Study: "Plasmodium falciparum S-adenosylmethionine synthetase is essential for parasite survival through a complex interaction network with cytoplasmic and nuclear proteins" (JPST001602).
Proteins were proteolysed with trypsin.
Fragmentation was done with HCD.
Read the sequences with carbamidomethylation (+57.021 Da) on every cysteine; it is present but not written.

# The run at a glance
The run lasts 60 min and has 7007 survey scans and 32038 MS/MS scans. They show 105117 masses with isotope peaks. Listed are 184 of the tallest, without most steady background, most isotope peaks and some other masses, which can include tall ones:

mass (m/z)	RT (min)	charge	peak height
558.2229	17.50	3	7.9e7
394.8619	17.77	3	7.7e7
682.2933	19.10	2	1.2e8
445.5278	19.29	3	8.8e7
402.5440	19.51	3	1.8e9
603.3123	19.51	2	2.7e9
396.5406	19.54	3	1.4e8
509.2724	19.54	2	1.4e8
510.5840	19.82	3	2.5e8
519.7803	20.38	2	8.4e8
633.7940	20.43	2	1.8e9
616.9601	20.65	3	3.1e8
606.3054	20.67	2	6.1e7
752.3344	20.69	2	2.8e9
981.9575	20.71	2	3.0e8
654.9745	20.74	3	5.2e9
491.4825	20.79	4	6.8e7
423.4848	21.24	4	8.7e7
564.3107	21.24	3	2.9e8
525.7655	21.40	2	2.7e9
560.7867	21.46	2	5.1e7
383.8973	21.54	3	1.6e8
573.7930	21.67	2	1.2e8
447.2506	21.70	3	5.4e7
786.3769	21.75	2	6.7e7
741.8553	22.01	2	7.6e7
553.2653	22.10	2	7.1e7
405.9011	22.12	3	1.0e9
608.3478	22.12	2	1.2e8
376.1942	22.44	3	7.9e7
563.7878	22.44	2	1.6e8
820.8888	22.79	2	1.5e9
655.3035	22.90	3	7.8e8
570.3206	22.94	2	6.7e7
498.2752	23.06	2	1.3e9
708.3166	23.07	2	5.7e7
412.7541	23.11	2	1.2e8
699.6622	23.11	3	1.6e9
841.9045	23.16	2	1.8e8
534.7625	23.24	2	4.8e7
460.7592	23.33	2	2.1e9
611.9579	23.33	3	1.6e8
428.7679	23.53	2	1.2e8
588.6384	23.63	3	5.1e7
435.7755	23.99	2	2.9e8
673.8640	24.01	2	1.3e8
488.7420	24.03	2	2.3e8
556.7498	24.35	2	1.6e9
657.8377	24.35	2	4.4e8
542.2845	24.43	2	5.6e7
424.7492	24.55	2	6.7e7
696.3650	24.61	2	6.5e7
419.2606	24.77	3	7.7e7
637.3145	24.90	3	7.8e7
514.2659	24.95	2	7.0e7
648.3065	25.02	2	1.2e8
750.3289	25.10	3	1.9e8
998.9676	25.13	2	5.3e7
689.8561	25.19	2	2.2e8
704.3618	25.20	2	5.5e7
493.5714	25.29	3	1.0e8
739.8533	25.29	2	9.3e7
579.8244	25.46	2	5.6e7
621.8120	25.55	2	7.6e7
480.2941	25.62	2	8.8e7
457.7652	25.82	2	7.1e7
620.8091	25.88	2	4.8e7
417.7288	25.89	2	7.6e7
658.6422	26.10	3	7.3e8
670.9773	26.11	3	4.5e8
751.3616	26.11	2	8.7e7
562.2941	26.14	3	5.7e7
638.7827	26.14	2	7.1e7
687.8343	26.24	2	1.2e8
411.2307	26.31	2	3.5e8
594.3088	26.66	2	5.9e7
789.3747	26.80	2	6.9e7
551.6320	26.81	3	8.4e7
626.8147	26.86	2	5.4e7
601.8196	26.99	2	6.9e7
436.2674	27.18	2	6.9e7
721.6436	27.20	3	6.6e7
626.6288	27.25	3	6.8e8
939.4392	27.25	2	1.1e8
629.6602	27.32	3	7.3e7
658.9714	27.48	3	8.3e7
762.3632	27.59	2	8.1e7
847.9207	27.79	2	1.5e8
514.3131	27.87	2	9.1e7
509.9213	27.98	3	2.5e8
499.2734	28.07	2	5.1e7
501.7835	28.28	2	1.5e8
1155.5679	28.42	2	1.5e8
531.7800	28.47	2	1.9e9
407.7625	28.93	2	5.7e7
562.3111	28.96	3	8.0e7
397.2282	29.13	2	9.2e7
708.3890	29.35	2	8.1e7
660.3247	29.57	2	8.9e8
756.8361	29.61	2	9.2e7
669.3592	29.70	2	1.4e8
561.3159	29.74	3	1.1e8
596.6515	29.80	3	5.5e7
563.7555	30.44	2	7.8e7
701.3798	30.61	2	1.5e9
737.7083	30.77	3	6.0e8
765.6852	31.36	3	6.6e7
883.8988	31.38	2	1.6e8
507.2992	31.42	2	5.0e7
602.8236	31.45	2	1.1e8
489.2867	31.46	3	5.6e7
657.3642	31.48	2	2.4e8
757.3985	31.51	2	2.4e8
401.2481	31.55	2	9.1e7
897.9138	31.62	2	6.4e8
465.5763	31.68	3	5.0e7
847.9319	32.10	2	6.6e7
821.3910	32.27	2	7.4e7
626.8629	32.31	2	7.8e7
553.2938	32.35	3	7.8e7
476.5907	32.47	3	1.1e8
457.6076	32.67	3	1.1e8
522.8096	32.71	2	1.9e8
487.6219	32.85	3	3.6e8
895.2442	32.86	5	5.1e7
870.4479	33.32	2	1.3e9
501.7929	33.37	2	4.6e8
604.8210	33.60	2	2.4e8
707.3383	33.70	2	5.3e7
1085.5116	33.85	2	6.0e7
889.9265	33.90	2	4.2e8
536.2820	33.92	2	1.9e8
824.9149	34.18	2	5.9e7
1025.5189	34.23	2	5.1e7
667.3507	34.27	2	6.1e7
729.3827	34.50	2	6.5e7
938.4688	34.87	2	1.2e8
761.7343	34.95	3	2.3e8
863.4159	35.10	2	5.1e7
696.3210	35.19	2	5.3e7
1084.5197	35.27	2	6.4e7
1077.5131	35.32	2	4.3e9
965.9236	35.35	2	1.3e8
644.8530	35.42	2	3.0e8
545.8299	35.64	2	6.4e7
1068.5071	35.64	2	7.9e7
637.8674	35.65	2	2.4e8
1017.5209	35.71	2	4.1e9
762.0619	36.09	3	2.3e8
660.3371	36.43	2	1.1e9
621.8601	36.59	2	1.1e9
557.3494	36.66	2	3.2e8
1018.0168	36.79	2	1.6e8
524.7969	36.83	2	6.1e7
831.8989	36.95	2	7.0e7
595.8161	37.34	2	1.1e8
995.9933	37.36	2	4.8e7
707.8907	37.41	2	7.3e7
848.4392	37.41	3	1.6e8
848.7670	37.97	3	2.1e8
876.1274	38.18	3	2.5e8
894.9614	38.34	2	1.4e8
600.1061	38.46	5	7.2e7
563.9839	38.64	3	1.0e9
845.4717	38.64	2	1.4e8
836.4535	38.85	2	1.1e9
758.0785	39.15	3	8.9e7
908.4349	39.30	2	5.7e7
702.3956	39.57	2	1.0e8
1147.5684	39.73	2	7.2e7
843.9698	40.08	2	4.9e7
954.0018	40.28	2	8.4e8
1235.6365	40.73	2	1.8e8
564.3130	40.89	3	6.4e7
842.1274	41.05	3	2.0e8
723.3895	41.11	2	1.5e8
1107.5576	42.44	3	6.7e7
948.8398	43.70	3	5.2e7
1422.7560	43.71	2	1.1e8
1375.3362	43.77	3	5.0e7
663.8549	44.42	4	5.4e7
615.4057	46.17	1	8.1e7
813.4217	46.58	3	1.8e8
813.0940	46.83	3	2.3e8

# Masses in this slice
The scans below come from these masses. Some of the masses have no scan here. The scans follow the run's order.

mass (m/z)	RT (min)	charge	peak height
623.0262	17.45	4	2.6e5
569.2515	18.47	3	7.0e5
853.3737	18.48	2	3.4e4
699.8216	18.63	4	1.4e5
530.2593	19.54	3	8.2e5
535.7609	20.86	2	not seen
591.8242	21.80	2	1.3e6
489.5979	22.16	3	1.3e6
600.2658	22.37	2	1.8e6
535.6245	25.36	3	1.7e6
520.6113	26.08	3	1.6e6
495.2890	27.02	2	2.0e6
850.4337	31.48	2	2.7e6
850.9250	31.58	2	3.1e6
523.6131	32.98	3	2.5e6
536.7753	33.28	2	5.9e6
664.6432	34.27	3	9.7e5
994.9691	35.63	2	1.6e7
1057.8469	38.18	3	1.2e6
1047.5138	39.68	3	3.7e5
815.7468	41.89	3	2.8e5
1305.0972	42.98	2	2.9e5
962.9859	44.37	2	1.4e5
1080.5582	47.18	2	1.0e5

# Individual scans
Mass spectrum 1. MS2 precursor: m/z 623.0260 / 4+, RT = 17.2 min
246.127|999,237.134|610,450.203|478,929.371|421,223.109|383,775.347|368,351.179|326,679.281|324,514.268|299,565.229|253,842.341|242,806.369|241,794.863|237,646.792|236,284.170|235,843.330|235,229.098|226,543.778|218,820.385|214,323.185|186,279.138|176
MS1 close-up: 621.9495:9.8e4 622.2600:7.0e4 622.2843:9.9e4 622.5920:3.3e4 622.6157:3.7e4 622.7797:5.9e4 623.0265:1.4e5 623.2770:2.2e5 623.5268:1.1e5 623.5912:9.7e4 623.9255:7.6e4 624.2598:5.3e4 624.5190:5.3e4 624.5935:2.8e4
Shortlist:
1. VHNNVHISANSNDGTSYNN[Deamidated]GMDK (0.90)
Ions assigned:
b2+ 237.134
a3+ 323.185
b3+ 351.179
y4+ 450.203
b10++ 543.778
y5+ 565.229
y6+ 679.281
y7+ 842.341
y8+ 929.371

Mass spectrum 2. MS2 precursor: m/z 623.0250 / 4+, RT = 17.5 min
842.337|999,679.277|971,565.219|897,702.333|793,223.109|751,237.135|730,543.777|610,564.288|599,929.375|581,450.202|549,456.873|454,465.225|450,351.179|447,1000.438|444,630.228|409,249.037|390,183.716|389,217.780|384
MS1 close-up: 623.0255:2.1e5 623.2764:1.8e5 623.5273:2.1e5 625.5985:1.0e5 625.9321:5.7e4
Same precursor as scan 1 and at about the same time. Shared peaks include that scan's b2+, b3+, b10++, y4+, y5+, y6+, y7+ and y8+.
Shortlist:
1. VHNNVHISANSNDGTSYNN[Deamidated]GMDK (0.85)
2. VHNNVHISANSNDGTSYN[Deamidated]NGMDK (0.05)
Ions assigned (first sequence):
b2+ 237.135
b3+ 351.179
y4+ 450.202
b4+ 465.225
b10++ 543.777
b5+ 564.288
y5+ 565.219
y6+ 679.277
y7+ 842.337
y8+ 929.375

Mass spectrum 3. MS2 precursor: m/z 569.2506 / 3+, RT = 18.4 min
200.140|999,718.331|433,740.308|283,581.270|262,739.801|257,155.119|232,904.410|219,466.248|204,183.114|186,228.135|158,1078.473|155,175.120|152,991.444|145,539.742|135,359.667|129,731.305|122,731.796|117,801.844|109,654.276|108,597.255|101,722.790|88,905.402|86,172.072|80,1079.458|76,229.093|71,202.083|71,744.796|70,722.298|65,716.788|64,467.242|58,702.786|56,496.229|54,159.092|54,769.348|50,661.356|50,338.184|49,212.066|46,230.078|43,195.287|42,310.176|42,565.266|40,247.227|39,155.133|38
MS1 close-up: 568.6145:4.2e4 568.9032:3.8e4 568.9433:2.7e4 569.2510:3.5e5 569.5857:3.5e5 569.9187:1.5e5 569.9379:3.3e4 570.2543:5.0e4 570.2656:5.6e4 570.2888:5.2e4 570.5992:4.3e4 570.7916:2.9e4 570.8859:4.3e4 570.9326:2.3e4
Shortlist:
1. NIGNNDSSWHDQYR (0.99)
Ions assigned:
immonium W 159.092
GN internal 172.072
y1+ 175.120
a2+ 200.140
ND-CO internal 202.083
b2+ 228.135
NN internal 229.093
ND internal 230.078
y2+ 338.184
y5++ 359.667
y3+ 466.248
y7++ 496.229
y8++ 539.742
y4+ 581.270
y9++ 597.255
y10++ 654.276
y11-NH3++ 702.786
y5+ 718.331
y6+ 904.410
y7+ 991.444
y8+ 1078.473

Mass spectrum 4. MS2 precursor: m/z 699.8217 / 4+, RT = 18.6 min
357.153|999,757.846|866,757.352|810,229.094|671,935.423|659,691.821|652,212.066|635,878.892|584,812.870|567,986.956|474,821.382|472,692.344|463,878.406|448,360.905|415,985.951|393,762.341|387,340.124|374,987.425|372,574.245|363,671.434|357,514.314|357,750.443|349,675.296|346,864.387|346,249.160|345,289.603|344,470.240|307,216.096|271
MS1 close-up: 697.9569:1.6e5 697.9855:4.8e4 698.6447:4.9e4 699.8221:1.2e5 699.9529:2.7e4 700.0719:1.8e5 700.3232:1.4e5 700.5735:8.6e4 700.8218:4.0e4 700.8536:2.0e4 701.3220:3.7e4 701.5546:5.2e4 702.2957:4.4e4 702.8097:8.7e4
Shortlist:
1. NNQINNQTNNQMDEQMEHVNRPK (0.99)
Ions assigned:
b2-NH3+ 212.066
b2+ 229.094
b3-NH3+ 340.124
b3+ 357.153
b4+ 470.240
y4+ 514.314
y6+ 750.443
y12++ 757.352
y13-NH3++ 812.870
y13++ 821.382
y14++ 878.406
y15++ 935.423
y16++ 985.951

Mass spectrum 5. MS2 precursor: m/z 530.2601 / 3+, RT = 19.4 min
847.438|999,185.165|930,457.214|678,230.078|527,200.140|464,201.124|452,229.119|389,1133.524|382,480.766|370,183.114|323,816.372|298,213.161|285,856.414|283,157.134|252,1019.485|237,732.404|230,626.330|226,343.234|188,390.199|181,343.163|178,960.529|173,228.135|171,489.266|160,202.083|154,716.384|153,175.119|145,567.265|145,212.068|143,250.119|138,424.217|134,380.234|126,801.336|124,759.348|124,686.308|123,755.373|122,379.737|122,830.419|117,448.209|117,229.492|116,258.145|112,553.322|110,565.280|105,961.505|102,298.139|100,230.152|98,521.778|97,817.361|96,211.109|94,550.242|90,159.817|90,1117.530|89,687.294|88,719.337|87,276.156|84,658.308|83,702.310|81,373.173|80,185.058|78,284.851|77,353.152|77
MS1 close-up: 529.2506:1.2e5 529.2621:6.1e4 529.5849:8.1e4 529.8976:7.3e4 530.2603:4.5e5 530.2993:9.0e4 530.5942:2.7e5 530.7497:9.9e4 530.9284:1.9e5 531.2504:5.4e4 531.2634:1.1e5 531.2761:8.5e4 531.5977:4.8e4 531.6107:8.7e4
Shortlist:
1. LDNINYTEHVNEK (0.99)
Ions assigned:
a2+ 201.124
b2-H2O+ 211.109
b2+ 229.119
y2-H2O+ 258.145
y2+ 276.156
b3+ 343.163
y3-NH3+ 373.173
y3+ 390.199
y4+ 489.266
y9++ 567.265
y5+ 626.330
y6+ 755.373
y7+ 856.414
y8+ 1019.485
y9+ 1133.524

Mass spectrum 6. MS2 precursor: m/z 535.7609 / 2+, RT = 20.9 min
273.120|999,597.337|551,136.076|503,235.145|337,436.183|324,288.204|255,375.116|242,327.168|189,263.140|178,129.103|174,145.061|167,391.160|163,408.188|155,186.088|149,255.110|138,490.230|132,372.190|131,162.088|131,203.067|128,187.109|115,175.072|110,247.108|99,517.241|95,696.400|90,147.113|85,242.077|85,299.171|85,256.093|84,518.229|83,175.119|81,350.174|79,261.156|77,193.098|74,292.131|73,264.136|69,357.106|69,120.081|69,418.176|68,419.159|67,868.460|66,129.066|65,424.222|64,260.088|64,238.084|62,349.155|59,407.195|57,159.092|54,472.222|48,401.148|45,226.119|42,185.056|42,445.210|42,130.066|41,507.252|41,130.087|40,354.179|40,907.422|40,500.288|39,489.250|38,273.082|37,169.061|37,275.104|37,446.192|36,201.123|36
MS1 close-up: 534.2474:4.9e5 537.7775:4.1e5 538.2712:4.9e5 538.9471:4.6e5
Shortlist:
1. DSGDVPPDLR (0.99)
Ions assigned:
a2+ 175.072
y1+ 175.119
b2-H2O+ 185.056
b2+ 203.067
b3-H2O+ 242.077
b3+ 260.088
y2+ 288.204
y5++ 299.171
b4-H2O+ 357.106
b4+ 375.116
y4+ 500.288
y5+ 597.337
y6+ 696.400
y8+ 868.460

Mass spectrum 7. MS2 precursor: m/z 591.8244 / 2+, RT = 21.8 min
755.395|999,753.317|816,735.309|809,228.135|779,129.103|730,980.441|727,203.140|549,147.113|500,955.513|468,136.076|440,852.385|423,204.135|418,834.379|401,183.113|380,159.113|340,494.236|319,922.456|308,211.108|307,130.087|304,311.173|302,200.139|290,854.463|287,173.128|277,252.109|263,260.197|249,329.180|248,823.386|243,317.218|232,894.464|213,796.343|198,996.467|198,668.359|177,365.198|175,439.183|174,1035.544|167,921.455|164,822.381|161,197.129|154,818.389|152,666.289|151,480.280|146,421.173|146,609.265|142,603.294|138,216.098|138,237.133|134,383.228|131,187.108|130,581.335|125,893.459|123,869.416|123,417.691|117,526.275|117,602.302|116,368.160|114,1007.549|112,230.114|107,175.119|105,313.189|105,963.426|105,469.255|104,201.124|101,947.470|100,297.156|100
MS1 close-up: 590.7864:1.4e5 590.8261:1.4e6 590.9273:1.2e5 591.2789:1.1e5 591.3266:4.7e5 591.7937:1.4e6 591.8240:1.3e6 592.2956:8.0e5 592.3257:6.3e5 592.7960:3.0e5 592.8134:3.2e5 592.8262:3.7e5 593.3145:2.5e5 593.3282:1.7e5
Shortlist:
1. LNTVSSTYIGK (0.99)
Ions assigned:
y1-H2O+ 129.103
y1-NH3+ 130.087
immonium Y 136.076
y1+ 147.113
y2-NH3+ 187.108
a2+ 200.139
y2+ 204.135
b2-NH3+ 211.108
b2+ 228.135
b3-H2O+ 311.173
y3+ 317.218
b3+ 329.180
SSTY internal 439.183
y9-H2O++ 469.255
y4+ 480.280
y10-H2O++ 526.275
y5+ 581.335
y6+ 668.359
y7+ 755.395
y8+ 854.463
y9+ 955.513

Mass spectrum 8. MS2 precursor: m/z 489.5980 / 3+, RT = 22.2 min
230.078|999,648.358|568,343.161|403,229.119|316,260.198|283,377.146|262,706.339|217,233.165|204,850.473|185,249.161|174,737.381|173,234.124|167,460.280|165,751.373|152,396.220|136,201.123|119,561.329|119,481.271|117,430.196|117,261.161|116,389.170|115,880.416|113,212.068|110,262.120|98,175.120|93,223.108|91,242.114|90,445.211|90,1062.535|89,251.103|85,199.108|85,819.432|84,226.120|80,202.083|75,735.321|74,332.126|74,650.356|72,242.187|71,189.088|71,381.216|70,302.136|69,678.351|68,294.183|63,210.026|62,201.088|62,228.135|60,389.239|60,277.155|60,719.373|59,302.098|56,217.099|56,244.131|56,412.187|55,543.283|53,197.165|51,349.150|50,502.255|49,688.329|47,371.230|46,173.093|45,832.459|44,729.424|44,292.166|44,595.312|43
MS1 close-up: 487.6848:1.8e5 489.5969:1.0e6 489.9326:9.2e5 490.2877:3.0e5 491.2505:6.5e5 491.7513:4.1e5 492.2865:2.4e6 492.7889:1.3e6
Shortlist:
1. LYKDEGISTAELK (0.99)
Ions assigned:
y2-H2O+ 242.187
a2+ 249.161
y2+ 260.198
b2+ 277.155
DEG internal 302.098
TAE internal 302.136
y3-H2O+ 371.230
STAE internal 389.170
y3+ 389.239
KDEG internal 430.196
b8-NH3++ 445.211
y4+ 460.280
y5+ 561.329
y6+ 648.358
a6+ 678.351
b6-H2O+ 688.329
b6+ 706.339
b7+ 819.432
y10+ 1062.535

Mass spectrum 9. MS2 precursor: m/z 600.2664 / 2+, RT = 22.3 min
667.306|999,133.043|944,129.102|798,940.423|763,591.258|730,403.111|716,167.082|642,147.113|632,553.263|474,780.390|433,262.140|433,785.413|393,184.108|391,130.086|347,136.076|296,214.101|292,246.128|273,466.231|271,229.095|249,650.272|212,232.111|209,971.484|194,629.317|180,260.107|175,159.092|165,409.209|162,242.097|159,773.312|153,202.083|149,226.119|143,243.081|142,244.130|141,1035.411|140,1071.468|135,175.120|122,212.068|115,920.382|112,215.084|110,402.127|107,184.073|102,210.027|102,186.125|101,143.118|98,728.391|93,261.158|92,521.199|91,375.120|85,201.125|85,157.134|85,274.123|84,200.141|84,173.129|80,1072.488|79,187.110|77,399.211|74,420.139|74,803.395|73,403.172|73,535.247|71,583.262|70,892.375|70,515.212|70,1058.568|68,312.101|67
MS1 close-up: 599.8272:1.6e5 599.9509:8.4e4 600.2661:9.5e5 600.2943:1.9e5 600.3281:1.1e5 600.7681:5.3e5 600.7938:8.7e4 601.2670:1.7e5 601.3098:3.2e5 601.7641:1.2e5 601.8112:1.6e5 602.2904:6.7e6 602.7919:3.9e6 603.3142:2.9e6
Shortlist:
1. QMCINSGFDK (0.99)
Ions assigned:
y1-H2O+ 129.102
y1-NH3+ 130.086
immonium C(cam) 133.043
y1+ 147.113
NS-H2O internal 184.073
NS internal 202.083
a2+ 232.111
b2-H2O+ 242.097
b2-NH3+ 243.081
y2-H2O+ 244.130
CI-CO internal 246.128
b2+ 260.107
y2+ 262.140
CI internal 274.123
b3-H2O+ 402.127
b3-NH3+ 403.111
y3+ 409.209
b3+ 420.139
y4+ 466.231
b4-H2O+ 515.212
y5-H2O+ 535.247
y5+ 553.263
prec-H2O++ 591.258
y6+ 667.306
b7-H2O+ 773.312
y7+ 780.390
b8-H2O+ 920.382
y8+ 940.423
b9-H2O+ 1035.411
y9+ 1071.468

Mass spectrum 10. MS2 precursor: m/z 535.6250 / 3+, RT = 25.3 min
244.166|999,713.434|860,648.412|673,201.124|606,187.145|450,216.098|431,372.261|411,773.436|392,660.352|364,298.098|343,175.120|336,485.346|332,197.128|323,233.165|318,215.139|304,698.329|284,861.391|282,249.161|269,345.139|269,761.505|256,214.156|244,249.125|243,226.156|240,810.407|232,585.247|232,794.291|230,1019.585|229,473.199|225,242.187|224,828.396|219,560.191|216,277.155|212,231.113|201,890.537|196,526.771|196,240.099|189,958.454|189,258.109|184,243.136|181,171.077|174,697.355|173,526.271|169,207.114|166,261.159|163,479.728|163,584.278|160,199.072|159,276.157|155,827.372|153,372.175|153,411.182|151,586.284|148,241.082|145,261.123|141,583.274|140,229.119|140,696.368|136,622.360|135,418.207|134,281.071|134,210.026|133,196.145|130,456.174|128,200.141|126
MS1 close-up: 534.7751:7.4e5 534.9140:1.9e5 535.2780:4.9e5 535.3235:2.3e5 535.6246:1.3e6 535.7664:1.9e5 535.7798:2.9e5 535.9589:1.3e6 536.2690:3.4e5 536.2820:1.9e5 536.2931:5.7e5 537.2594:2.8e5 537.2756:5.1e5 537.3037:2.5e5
Shortlist:
1. TNEQIEEIYLKPK (0.99)
Ions assigned:
b2-NH3+ 199.072
b2+ 216.098
y2-H2O+ 226.156
y2+ 244.166
b3+ 345.139
IEE internal 372.175
y3+ 372.261
b4-NH3+ 456.174
b4+ 473.199
y4+ 485.346
b5+ 586.284
y5+ 648.412
y7+ 890.537
y8+ 1019.585

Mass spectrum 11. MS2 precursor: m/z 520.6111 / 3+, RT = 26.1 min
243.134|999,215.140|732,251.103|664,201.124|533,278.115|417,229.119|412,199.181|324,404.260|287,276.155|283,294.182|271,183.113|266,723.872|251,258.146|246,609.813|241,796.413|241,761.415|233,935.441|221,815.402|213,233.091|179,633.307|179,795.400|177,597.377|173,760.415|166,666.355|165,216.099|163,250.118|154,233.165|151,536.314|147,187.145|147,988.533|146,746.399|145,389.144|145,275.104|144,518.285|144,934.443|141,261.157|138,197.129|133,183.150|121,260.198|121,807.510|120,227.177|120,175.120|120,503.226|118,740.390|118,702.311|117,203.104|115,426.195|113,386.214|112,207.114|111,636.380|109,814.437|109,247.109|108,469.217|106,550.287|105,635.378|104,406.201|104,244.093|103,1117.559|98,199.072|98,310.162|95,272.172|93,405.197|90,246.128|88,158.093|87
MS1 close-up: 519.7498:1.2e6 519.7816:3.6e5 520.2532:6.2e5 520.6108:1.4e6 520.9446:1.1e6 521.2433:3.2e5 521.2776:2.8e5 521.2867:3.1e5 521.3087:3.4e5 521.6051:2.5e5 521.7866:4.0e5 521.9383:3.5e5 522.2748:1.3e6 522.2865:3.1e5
Shortlist:
1. LDLTENKIDIEEK (0.99)
Ions assigned:
a2+ 201.124
y3++ 203.104
b2+ 229.119
y2-H2O+ 258.146
y2+ 276.155
y3+ 405.197
y4+ 518.285
y9-H2O++ 550.287
y10++ 609.813
y5+ 633.307
y11++ 666.355
y12++ 723.872
y6+ 746.399
b7-H2O+ 796.413
b7+ 814.437
y8+ 988.533
y9+ 1117.559

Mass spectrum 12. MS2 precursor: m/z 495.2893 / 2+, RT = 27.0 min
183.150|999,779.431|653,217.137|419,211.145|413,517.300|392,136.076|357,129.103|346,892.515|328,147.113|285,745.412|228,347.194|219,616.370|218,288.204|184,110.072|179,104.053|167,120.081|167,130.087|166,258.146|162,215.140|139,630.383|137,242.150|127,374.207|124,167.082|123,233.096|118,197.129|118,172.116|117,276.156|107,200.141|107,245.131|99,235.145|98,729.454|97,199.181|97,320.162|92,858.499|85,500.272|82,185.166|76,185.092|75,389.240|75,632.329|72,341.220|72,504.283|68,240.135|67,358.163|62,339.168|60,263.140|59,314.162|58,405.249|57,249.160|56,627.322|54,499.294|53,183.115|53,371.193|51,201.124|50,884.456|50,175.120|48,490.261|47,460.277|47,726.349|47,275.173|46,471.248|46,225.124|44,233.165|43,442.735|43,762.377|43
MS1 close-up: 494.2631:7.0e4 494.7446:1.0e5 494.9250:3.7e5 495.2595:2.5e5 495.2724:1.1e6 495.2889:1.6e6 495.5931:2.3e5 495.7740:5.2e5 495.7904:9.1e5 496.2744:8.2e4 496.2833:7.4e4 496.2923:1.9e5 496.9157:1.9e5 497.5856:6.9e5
Shortlist:
1. PLYVGLAEK (0.99)
Ions assigned:
y1-H2O+ 129.103
y1-NH3+ 130.087
immonium Y 136.076
y1+ 147.113
a2+ 183.150
b2+ 211.145
YV-CO internal 235.145
GLA internal 242.150
y2-H2O+ 258.146
YV internal 263.140
y2+ 276.156
YVG internal 320.162
VGLA internal 341.220
y3+ 347.194
GLAE internal 371.193
b3+ 374.207
y4+ 460.277
y5-H2O+ 499.294
y5-NH3+ 500.272
y5+ 517.300
y6+ 616.370
y7+ 779.431
y8+ 892.515

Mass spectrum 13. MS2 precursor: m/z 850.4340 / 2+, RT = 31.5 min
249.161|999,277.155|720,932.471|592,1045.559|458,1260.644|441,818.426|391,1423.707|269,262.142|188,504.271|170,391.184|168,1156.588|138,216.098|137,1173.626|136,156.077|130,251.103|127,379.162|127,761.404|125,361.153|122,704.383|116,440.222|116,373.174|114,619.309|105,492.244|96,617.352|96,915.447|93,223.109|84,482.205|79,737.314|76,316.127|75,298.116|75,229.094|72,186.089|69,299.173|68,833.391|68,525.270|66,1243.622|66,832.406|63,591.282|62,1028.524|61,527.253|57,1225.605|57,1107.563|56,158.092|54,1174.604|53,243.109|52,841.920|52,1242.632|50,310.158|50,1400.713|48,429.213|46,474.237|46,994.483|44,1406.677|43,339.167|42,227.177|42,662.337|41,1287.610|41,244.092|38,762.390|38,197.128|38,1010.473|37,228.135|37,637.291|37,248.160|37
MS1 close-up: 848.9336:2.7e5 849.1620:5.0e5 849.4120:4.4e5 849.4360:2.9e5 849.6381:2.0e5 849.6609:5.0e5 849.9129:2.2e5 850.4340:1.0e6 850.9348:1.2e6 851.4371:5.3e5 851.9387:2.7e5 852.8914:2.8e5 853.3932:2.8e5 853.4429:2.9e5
Shortlist:
1. YLYSQLNGGSLLEDK (0.99)
Ions assigned:
SQ internal 216.098
YS-CO internal 223.109
LL internal 227.177
LN internal 228.135
NGG internal 229.094
a2+ 249.161
YS internal 251.103
y2+ 262.142
b2+ 277.155
NGGS internal 316.127
YSQ-H2O internal 361.153
y3-H2O+ 373.174
YSQ internal 379.162
y3+ 391.184
b3+ 440.222
LYSQ internal 492.244
y4+ 504.271
b4+ 527.253
y5+ 617.352
b5-H2O+ 637.291
y6+ 704.383
y7+ 761.404
y8+ 818.426
prec-NH3++ 841.920
y9-NH3+ 915.447
y9+ 932.471
y10-NH3+ 1028.524
y10+ 1045.559
y11-NH3+ 1156.588
y11+ 1173.626
y12-H2O+ 1242.632
y12-NH3+ 1243.622
y12+ 1260.644
y13-NH3+ 1406.677
y13+ 1423.707

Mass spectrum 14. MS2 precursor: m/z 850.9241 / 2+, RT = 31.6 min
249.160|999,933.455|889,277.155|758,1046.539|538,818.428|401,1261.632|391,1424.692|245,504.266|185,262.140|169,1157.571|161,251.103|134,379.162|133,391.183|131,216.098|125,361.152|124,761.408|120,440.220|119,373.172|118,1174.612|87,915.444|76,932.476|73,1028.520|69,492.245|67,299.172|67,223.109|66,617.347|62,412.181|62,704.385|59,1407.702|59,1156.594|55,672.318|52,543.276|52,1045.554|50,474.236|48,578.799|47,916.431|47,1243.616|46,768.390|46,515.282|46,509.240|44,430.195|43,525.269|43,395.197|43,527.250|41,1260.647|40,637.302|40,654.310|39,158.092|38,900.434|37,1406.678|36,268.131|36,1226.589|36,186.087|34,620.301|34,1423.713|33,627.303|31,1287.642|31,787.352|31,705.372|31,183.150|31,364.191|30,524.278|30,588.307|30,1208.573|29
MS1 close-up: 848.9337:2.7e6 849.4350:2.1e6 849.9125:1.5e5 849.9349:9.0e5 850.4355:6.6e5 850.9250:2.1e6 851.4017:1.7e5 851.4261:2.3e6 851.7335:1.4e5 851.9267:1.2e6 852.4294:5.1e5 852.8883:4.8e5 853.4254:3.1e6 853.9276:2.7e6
Against scan 13, this peptide measures about 0.98 Da heavier. The peaks in common include that scan's b4+, y2+, y3+, y4+, y5+, y6+, y7+ and y8+. Shifted by that mass: scan 13's y9+ to 933.455, y10+ to 1046.539, y12+ to 1261.632, y13+ to 1424.692.
Shortlist:
1. YLYSQLN[Deamidated]GGSLLEDK (0.99)
Ions assigned:
SQ internal 216.098
YS-CO internal 223.109
a2+ 249.160
YS internal 251.103
y2+ 262.140
b2+ 277.155
YSQ-H2O internal 361.152
y3-H2O+ 373.172
YSQ internal 379.162
y3+ 391.183
b3+ 440.220
LYSQ internal 492.245
y4+ 504.266
b4-H2O+ 509.240
b4+ 527.250
y11-H2O++ 578.799
y5+ 617.347
b5-H2O+ 637.302
y6+ 704.385
y7+ 761.408
b6+ 768.390
y8+ 818.428
y9-H2O+ 915.444
y9-NH3+ 916.431
y9+ 933.455
y10-H2O+ 1028.520
y10+ 1046.539
y11-H2O+ 1156.594
y11-NH3+ 1157.571
y12-H2O+ 1243.616
y12+ 1261.632
y13-H2O+ 1406.678
y13+ 1424.692

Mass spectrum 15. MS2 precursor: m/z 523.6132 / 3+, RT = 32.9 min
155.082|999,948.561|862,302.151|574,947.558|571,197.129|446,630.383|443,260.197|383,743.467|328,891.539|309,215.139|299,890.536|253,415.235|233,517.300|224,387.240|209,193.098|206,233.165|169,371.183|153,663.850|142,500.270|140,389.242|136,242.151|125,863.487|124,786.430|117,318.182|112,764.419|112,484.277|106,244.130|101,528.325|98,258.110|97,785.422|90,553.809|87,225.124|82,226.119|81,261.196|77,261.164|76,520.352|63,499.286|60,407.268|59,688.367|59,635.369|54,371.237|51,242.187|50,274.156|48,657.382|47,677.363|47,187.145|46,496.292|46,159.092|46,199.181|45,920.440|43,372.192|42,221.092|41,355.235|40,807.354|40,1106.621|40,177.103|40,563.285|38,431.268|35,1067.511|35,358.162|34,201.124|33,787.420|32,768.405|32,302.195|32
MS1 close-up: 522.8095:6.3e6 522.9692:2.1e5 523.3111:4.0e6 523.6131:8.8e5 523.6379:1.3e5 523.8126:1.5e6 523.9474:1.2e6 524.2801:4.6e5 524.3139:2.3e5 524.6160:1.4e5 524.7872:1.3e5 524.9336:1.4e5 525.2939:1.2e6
Shortlist:
1. EIGYDKVEDIFIK (0.99)
Ions assigned:
a2+ 215.139
b2-H2O+ 225.124
y2-H2O+ 242.187
y2+ 260.197
y3+ 407.268
y8++ 496.292
y4+ 520.352
y9++ 553.809
y5+ 635.369
y11++ 663.850
y6+ 764.419
y7+ 863.487
y9+ 1106.621

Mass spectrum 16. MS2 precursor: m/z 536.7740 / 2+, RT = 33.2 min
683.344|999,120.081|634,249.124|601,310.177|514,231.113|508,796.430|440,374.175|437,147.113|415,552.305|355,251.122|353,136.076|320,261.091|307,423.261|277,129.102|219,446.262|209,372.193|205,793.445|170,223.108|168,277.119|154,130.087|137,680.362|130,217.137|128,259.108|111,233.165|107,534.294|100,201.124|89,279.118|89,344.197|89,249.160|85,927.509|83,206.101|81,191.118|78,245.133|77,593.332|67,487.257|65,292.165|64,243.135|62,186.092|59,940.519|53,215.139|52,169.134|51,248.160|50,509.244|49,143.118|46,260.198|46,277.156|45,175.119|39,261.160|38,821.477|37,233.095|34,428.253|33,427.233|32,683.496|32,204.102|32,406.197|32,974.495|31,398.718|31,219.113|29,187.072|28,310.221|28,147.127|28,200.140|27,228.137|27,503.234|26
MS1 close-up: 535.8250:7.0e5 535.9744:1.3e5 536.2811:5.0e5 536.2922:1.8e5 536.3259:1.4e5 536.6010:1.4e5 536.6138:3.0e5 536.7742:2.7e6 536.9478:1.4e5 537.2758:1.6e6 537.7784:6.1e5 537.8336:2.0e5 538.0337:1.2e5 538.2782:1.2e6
Shortlist:
1. EFIMELYK (0.99)
Ions assigned:
immonium F 120.081
y1-H2O+ 129.102
y1-NH3+ 130.087
immonium Y 136.076
y1+ 147.113
EL-CO internal 215.139
IM-CO internal 217.137
ME-CO internal 233.095
FI-CO internal 233.165
EL internal 243.135
IM internal 245.133
a2+ 249.124
LY-CO internal 249.160
b2-H2O+ 259.108
ME internal 261.091
FI internal 261.160
b2+ 277.119
LY internal 277.156
y2-H2O+ 292.165
y2+ 310.177
b3-H2O+ 372.193
IME internal 374.175
y6++ 398.718
ELY internal 406.197
y3+ 423.261
IMEL internal 487.257
b4-H2O+ 503.234
y4-H2O+ 534.294
y4+ 552.305
y5+ 683.344
y6+ 796.430

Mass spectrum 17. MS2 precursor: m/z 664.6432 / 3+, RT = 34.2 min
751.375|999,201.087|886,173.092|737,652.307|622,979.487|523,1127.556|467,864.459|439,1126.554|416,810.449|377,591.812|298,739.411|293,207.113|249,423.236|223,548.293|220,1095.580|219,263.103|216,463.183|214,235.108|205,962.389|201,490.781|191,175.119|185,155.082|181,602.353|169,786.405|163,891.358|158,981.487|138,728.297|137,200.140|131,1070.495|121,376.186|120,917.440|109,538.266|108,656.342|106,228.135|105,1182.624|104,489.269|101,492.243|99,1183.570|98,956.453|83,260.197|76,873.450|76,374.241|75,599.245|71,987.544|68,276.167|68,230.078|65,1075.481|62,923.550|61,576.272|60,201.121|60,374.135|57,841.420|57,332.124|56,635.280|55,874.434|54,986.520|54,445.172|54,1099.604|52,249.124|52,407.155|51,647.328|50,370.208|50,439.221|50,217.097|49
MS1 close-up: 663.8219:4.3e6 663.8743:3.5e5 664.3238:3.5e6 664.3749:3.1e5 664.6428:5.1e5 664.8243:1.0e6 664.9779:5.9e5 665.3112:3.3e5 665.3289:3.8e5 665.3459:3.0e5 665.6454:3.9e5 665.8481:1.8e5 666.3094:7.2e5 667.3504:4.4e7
Shortlist:
1. KDSLLNDMLAYECYEK (0.90)
Ions assigned:
y3+ 439.221
y4+ 599.245
y5+ 728.297
b7+ 786.405
y6+ 891.358
b8+ 917.440
y7+ 962.389
y8+ 1075.481

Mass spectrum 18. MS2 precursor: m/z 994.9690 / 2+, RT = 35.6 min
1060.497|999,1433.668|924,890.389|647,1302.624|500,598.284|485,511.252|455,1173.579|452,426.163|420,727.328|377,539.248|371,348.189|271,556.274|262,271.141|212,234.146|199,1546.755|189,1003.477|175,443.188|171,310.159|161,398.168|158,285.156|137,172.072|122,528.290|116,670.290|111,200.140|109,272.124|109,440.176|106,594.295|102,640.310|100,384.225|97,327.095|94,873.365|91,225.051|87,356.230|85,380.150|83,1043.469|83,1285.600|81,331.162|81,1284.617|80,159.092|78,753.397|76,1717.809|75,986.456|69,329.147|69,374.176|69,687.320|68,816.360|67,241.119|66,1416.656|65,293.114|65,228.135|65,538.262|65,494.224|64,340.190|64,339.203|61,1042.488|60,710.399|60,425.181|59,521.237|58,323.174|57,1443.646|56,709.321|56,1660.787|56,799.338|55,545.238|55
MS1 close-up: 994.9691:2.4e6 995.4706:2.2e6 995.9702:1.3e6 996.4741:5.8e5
Shortlist:
1. GDVGNIMELGIYESYNSK (0.99)
Ions assigned:
GN internal 172.072
NI-CO internal 200.140
NI internal 228.135
y2+ 234.146
VGN internal 271.141
b3+ 272.124
GNI internal 285.156
YE internal 293.114
b4+ 329.147
y3-NH3+ 331.162
y3+ 348.189
IME internal 374.176
VGNI internal 384.225
b5-H2O+ 425.181
b5-NH3+ 426.163
b5+ 443.188
y4-NH3+ 494.224
y4+ 511.252
b6-H2O+ 538.262
b6-NH3+ 539.248
b6+ 556.274
y5+ 598.284
b7-NH3+ 670.290
b7+ 687.320
y6-H2O+ 709.321
y6+ 727.328
b8-NH3+ 799.338
b8+ 816.360
y7-NH3+ 873.365
y7+ 890.389
b10+ 986.456
y8+ 1003.477
y9-H2O+ 1042.488
y9-NH3+ 1043.469
y9+ 1060.497
y10+ 1173.579
y11-H2O+ 1284.617
y11-NH3+ 1285.600
y11+ 1302.624
y12-NH3+ 1416.656
y12+ 1433.668
y13+ 1546.755
y14+ 1660.787
y15+ 1717.809

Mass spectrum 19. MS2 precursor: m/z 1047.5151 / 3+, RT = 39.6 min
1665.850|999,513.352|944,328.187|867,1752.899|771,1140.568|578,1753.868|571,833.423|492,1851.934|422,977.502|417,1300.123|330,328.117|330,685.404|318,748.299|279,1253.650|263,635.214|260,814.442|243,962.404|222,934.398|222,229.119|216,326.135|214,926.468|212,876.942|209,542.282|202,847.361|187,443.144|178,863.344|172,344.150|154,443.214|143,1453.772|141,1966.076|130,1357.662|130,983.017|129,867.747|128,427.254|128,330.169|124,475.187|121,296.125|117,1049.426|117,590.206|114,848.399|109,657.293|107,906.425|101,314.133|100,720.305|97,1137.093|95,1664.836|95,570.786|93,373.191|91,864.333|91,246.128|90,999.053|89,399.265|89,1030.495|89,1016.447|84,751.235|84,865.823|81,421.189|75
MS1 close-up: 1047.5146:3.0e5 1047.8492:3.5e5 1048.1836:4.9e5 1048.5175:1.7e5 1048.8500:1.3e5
Shortlist:
1. VVEVDPDDFCIVSPDTVIYYEGDPIKR (0.98)
Ions assigned:
VE internal 229.119
PDT-H2O internal 296.125
PDT internal 314.133
DPD internal 328.117
b3+ 328.187
CIV internal 373.191
y3-NH3+ 399.265
FCI internal 421.189
b4+ 427.254
DPDD internal 443.144
VEVD internal 443.214
y4+ 513.352
b5+ 542.282
y9++ 570.786
PDDFC internal 635.214
y6+ 685.404
PDDFCI internal 748.299
y7+ 814.442
y14++ 833.423
y15++ 876.942
y16++ 926.468
y8+ 977.502
y17++ 983.017
b9+ 1016.447
y9+ 1140.568
y10+ 1253.650
y22++ 1300.123
y12+ 1453.772
y14+ 1665.850
y15+ 1752.899
y16+ 1851.934

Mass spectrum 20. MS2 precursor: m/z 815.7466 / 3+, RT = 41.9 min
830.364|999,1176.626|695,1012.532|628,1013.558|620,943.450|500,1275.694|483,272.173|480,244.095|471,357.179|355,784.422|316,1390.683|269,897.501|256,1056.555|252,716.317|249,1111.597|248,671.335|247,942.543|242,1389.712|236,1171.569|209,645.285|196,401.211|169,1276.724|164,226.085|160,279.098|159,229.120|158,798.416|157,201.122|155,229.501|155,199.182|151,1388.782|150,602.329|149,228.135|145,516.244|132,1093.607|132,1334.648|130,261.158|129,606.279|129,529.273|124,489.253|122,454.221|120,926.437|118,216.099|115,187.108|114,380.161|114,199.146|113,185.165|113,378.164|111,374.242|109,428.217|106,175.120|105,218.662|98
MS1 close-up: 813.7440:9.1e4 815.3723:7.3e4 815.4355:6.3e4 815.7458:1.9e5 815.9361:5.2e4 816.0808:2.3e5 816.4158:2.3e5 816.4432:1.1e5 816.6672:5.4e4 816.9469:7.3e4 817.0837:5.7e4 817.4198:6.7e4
Shortlist:
1. KANDLEILDVYDLINAEDEPR (0.99)
Ions assigned:
y1+ 175.120
DL-CO internal 201.122
IN internal 228.135
DL internal 229.120
y2+ 272.173
YD internal 279.098
DVY internal 378.164
y3+ 401.211
INAE internal 428.217
y4+ 516.244
y5+ 645.285
b6+ 671.335
y6+ 716.317
b7+ 784.422
y7+ 830.364
b8+ 897.501
y8-NH3+ 926.437
y8+ 943.450
b9+ 1012.532
b10-H2O+ 1093.607
b10+ 1111.597
y10+ 1171.569
y11+ 1334.648
b12+ 1389.712

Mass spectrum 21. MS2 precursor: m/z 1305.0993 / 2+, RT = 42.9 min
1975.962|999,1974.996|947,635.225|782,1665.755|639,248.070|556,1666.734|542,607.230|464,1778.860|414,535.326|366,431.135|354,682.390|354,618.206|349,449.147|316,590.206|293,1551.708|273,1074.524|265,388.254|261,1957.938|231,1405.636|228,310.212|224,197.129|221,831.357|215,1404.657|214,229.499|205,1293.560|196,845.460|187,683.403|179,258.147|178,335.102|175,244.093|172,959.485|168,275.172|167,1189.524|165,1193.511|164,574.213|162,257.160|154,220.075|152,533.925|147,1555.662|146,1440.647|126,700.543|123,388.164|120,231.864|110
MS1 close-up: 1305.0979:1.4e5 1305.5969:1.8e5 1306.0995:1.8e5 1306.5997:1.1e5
Shortlist:
1. SCSNWPVINFTNDDNYFFLQK (0.99)
Ions assigned:
PV internal 197.129
a2+ 220.075
b2+ 248.070
y2-H2O+ 257.160
y2-NH3+ 258.147
y2+ 275.172
PVI internal 310.212
b3+ 335.102
SNW internal 388.164
y3+ 388.254
b4-H2O+ 431.135
b4+ 449.147
y4+ 535.326
a5+ 607.230
b5-NH3+ 618.206
b5+ 635.225
y5+ 682.390
b7+ 831.357
y6+ 845.460
y7+ 959.485
y8+ 1074.524
y11+ 1404.657
y12+ 1551.708
y13+ 1665.755
y14+ 1778.860
y16-NH3+ 1957.938
y16+ 1974.996

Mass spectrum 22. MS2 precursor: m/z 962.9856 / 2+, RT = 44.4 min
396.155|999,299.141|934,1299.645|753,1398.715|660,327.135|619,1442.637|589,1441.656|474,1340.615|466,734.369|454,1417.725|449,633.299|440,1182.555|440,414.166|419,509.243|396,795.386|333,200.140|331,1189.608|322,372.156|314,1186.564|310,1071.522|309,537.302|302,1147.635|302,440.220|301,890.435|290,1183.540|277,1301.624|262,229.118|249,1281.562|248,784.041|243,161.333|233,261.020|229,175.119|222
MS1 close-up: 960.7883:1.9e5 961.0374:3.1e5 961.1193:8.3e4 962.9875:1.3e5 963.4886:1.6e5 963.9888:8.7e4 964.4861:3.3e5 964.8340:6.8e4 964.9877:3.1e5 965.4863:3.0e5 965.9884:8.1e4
Shortlist:
1. YYSIVLDYLEENIYK (0.99)
Ions assigned:
LD internal 229.118
a2+ 299.141
b2+ 327.135
b3-H2O+ 396.155
b3+ 414.166
b4-H2O+ 509.243
y4+ 537.302
y6+ 795.386
y9+ 1186.564
y10+ 1299.645
y11+ 1398.715

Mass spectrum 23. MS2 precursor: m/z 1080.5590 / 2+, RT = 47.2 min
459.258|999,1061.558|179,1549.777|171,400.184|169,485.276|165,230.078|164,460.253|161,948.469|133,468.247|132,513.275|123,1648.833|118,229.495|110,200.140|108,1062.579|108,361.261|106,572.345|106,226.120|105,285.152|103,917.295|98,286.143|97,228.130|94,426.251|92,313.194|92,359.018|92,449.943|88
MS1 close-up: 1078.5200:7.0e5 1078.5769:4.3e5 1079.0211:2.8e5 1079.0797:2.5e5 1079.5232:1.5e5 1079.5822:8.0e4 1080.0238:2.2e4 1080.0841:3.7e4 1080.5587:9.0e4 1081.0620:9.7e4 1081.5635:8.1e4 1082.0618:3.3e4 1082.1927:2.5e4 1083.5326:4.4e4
Shortlist:
1. GIDNIVCDLVINFDIPQSK (0.90)
Ions assigned:
PQ internal 226.120
DN internal 230.078
b3+ 286.143
b4+ 400.184
y4+ 459.258
a5+ 485.276
b5+ 513.275
y5+ 572.345
y8+ 948.469
y9+ 1061.558

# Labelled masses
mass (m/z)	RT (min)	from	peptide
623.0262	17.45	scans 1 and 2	VHNNVHISANSNDGTSYNN[Deamidated]GMDK
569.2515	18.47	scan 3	NIGNNDSSWHDQYR
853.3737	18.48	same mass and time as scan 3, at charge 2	NIGNNDSSWHDQYR
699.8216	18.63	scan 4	NNQINNQTNNQMDEQMEHVNRPK
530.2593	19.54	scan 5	LDNINYTEHVNEK
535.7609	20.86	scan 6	DSGDVPPDLR
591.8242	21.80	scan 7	LNTVSSTYIGK
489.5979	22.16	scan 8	LYKDEGISTAELK
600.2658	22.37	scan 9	QMCINSGFDK
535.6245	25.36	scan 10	TNEQIEEIYLKPK
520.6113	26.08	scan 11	LDLTENKIDIEEK
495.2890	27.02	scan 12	PLYVGLAEK
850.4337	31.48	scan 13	YLYSQLNGGSLLEDK
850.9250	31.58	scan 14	YLYSQLN[Deamidated]GGSLLEDK
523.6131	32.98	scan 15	EIGYDKVEDIFIK
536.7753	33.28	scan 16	EFIMELYK
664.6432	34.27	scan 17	KDSLLNDMLAYECYEK
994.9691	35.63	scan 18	GDVGNIMELGIYESYNSK
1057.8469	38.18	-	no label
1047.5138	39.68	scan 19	VVEVDPDDFCIVSPDTVIYYEGDPIKR
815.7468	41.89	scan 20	KANDLEILDVYDLINAEDEPR
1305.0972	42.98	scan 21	SCSNWPVINFTNDDNYFFLQK
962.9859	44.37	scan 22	YYSIVLDYLEENIYK
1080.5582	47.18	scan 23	GIDNIVCDLVINFDIPQSK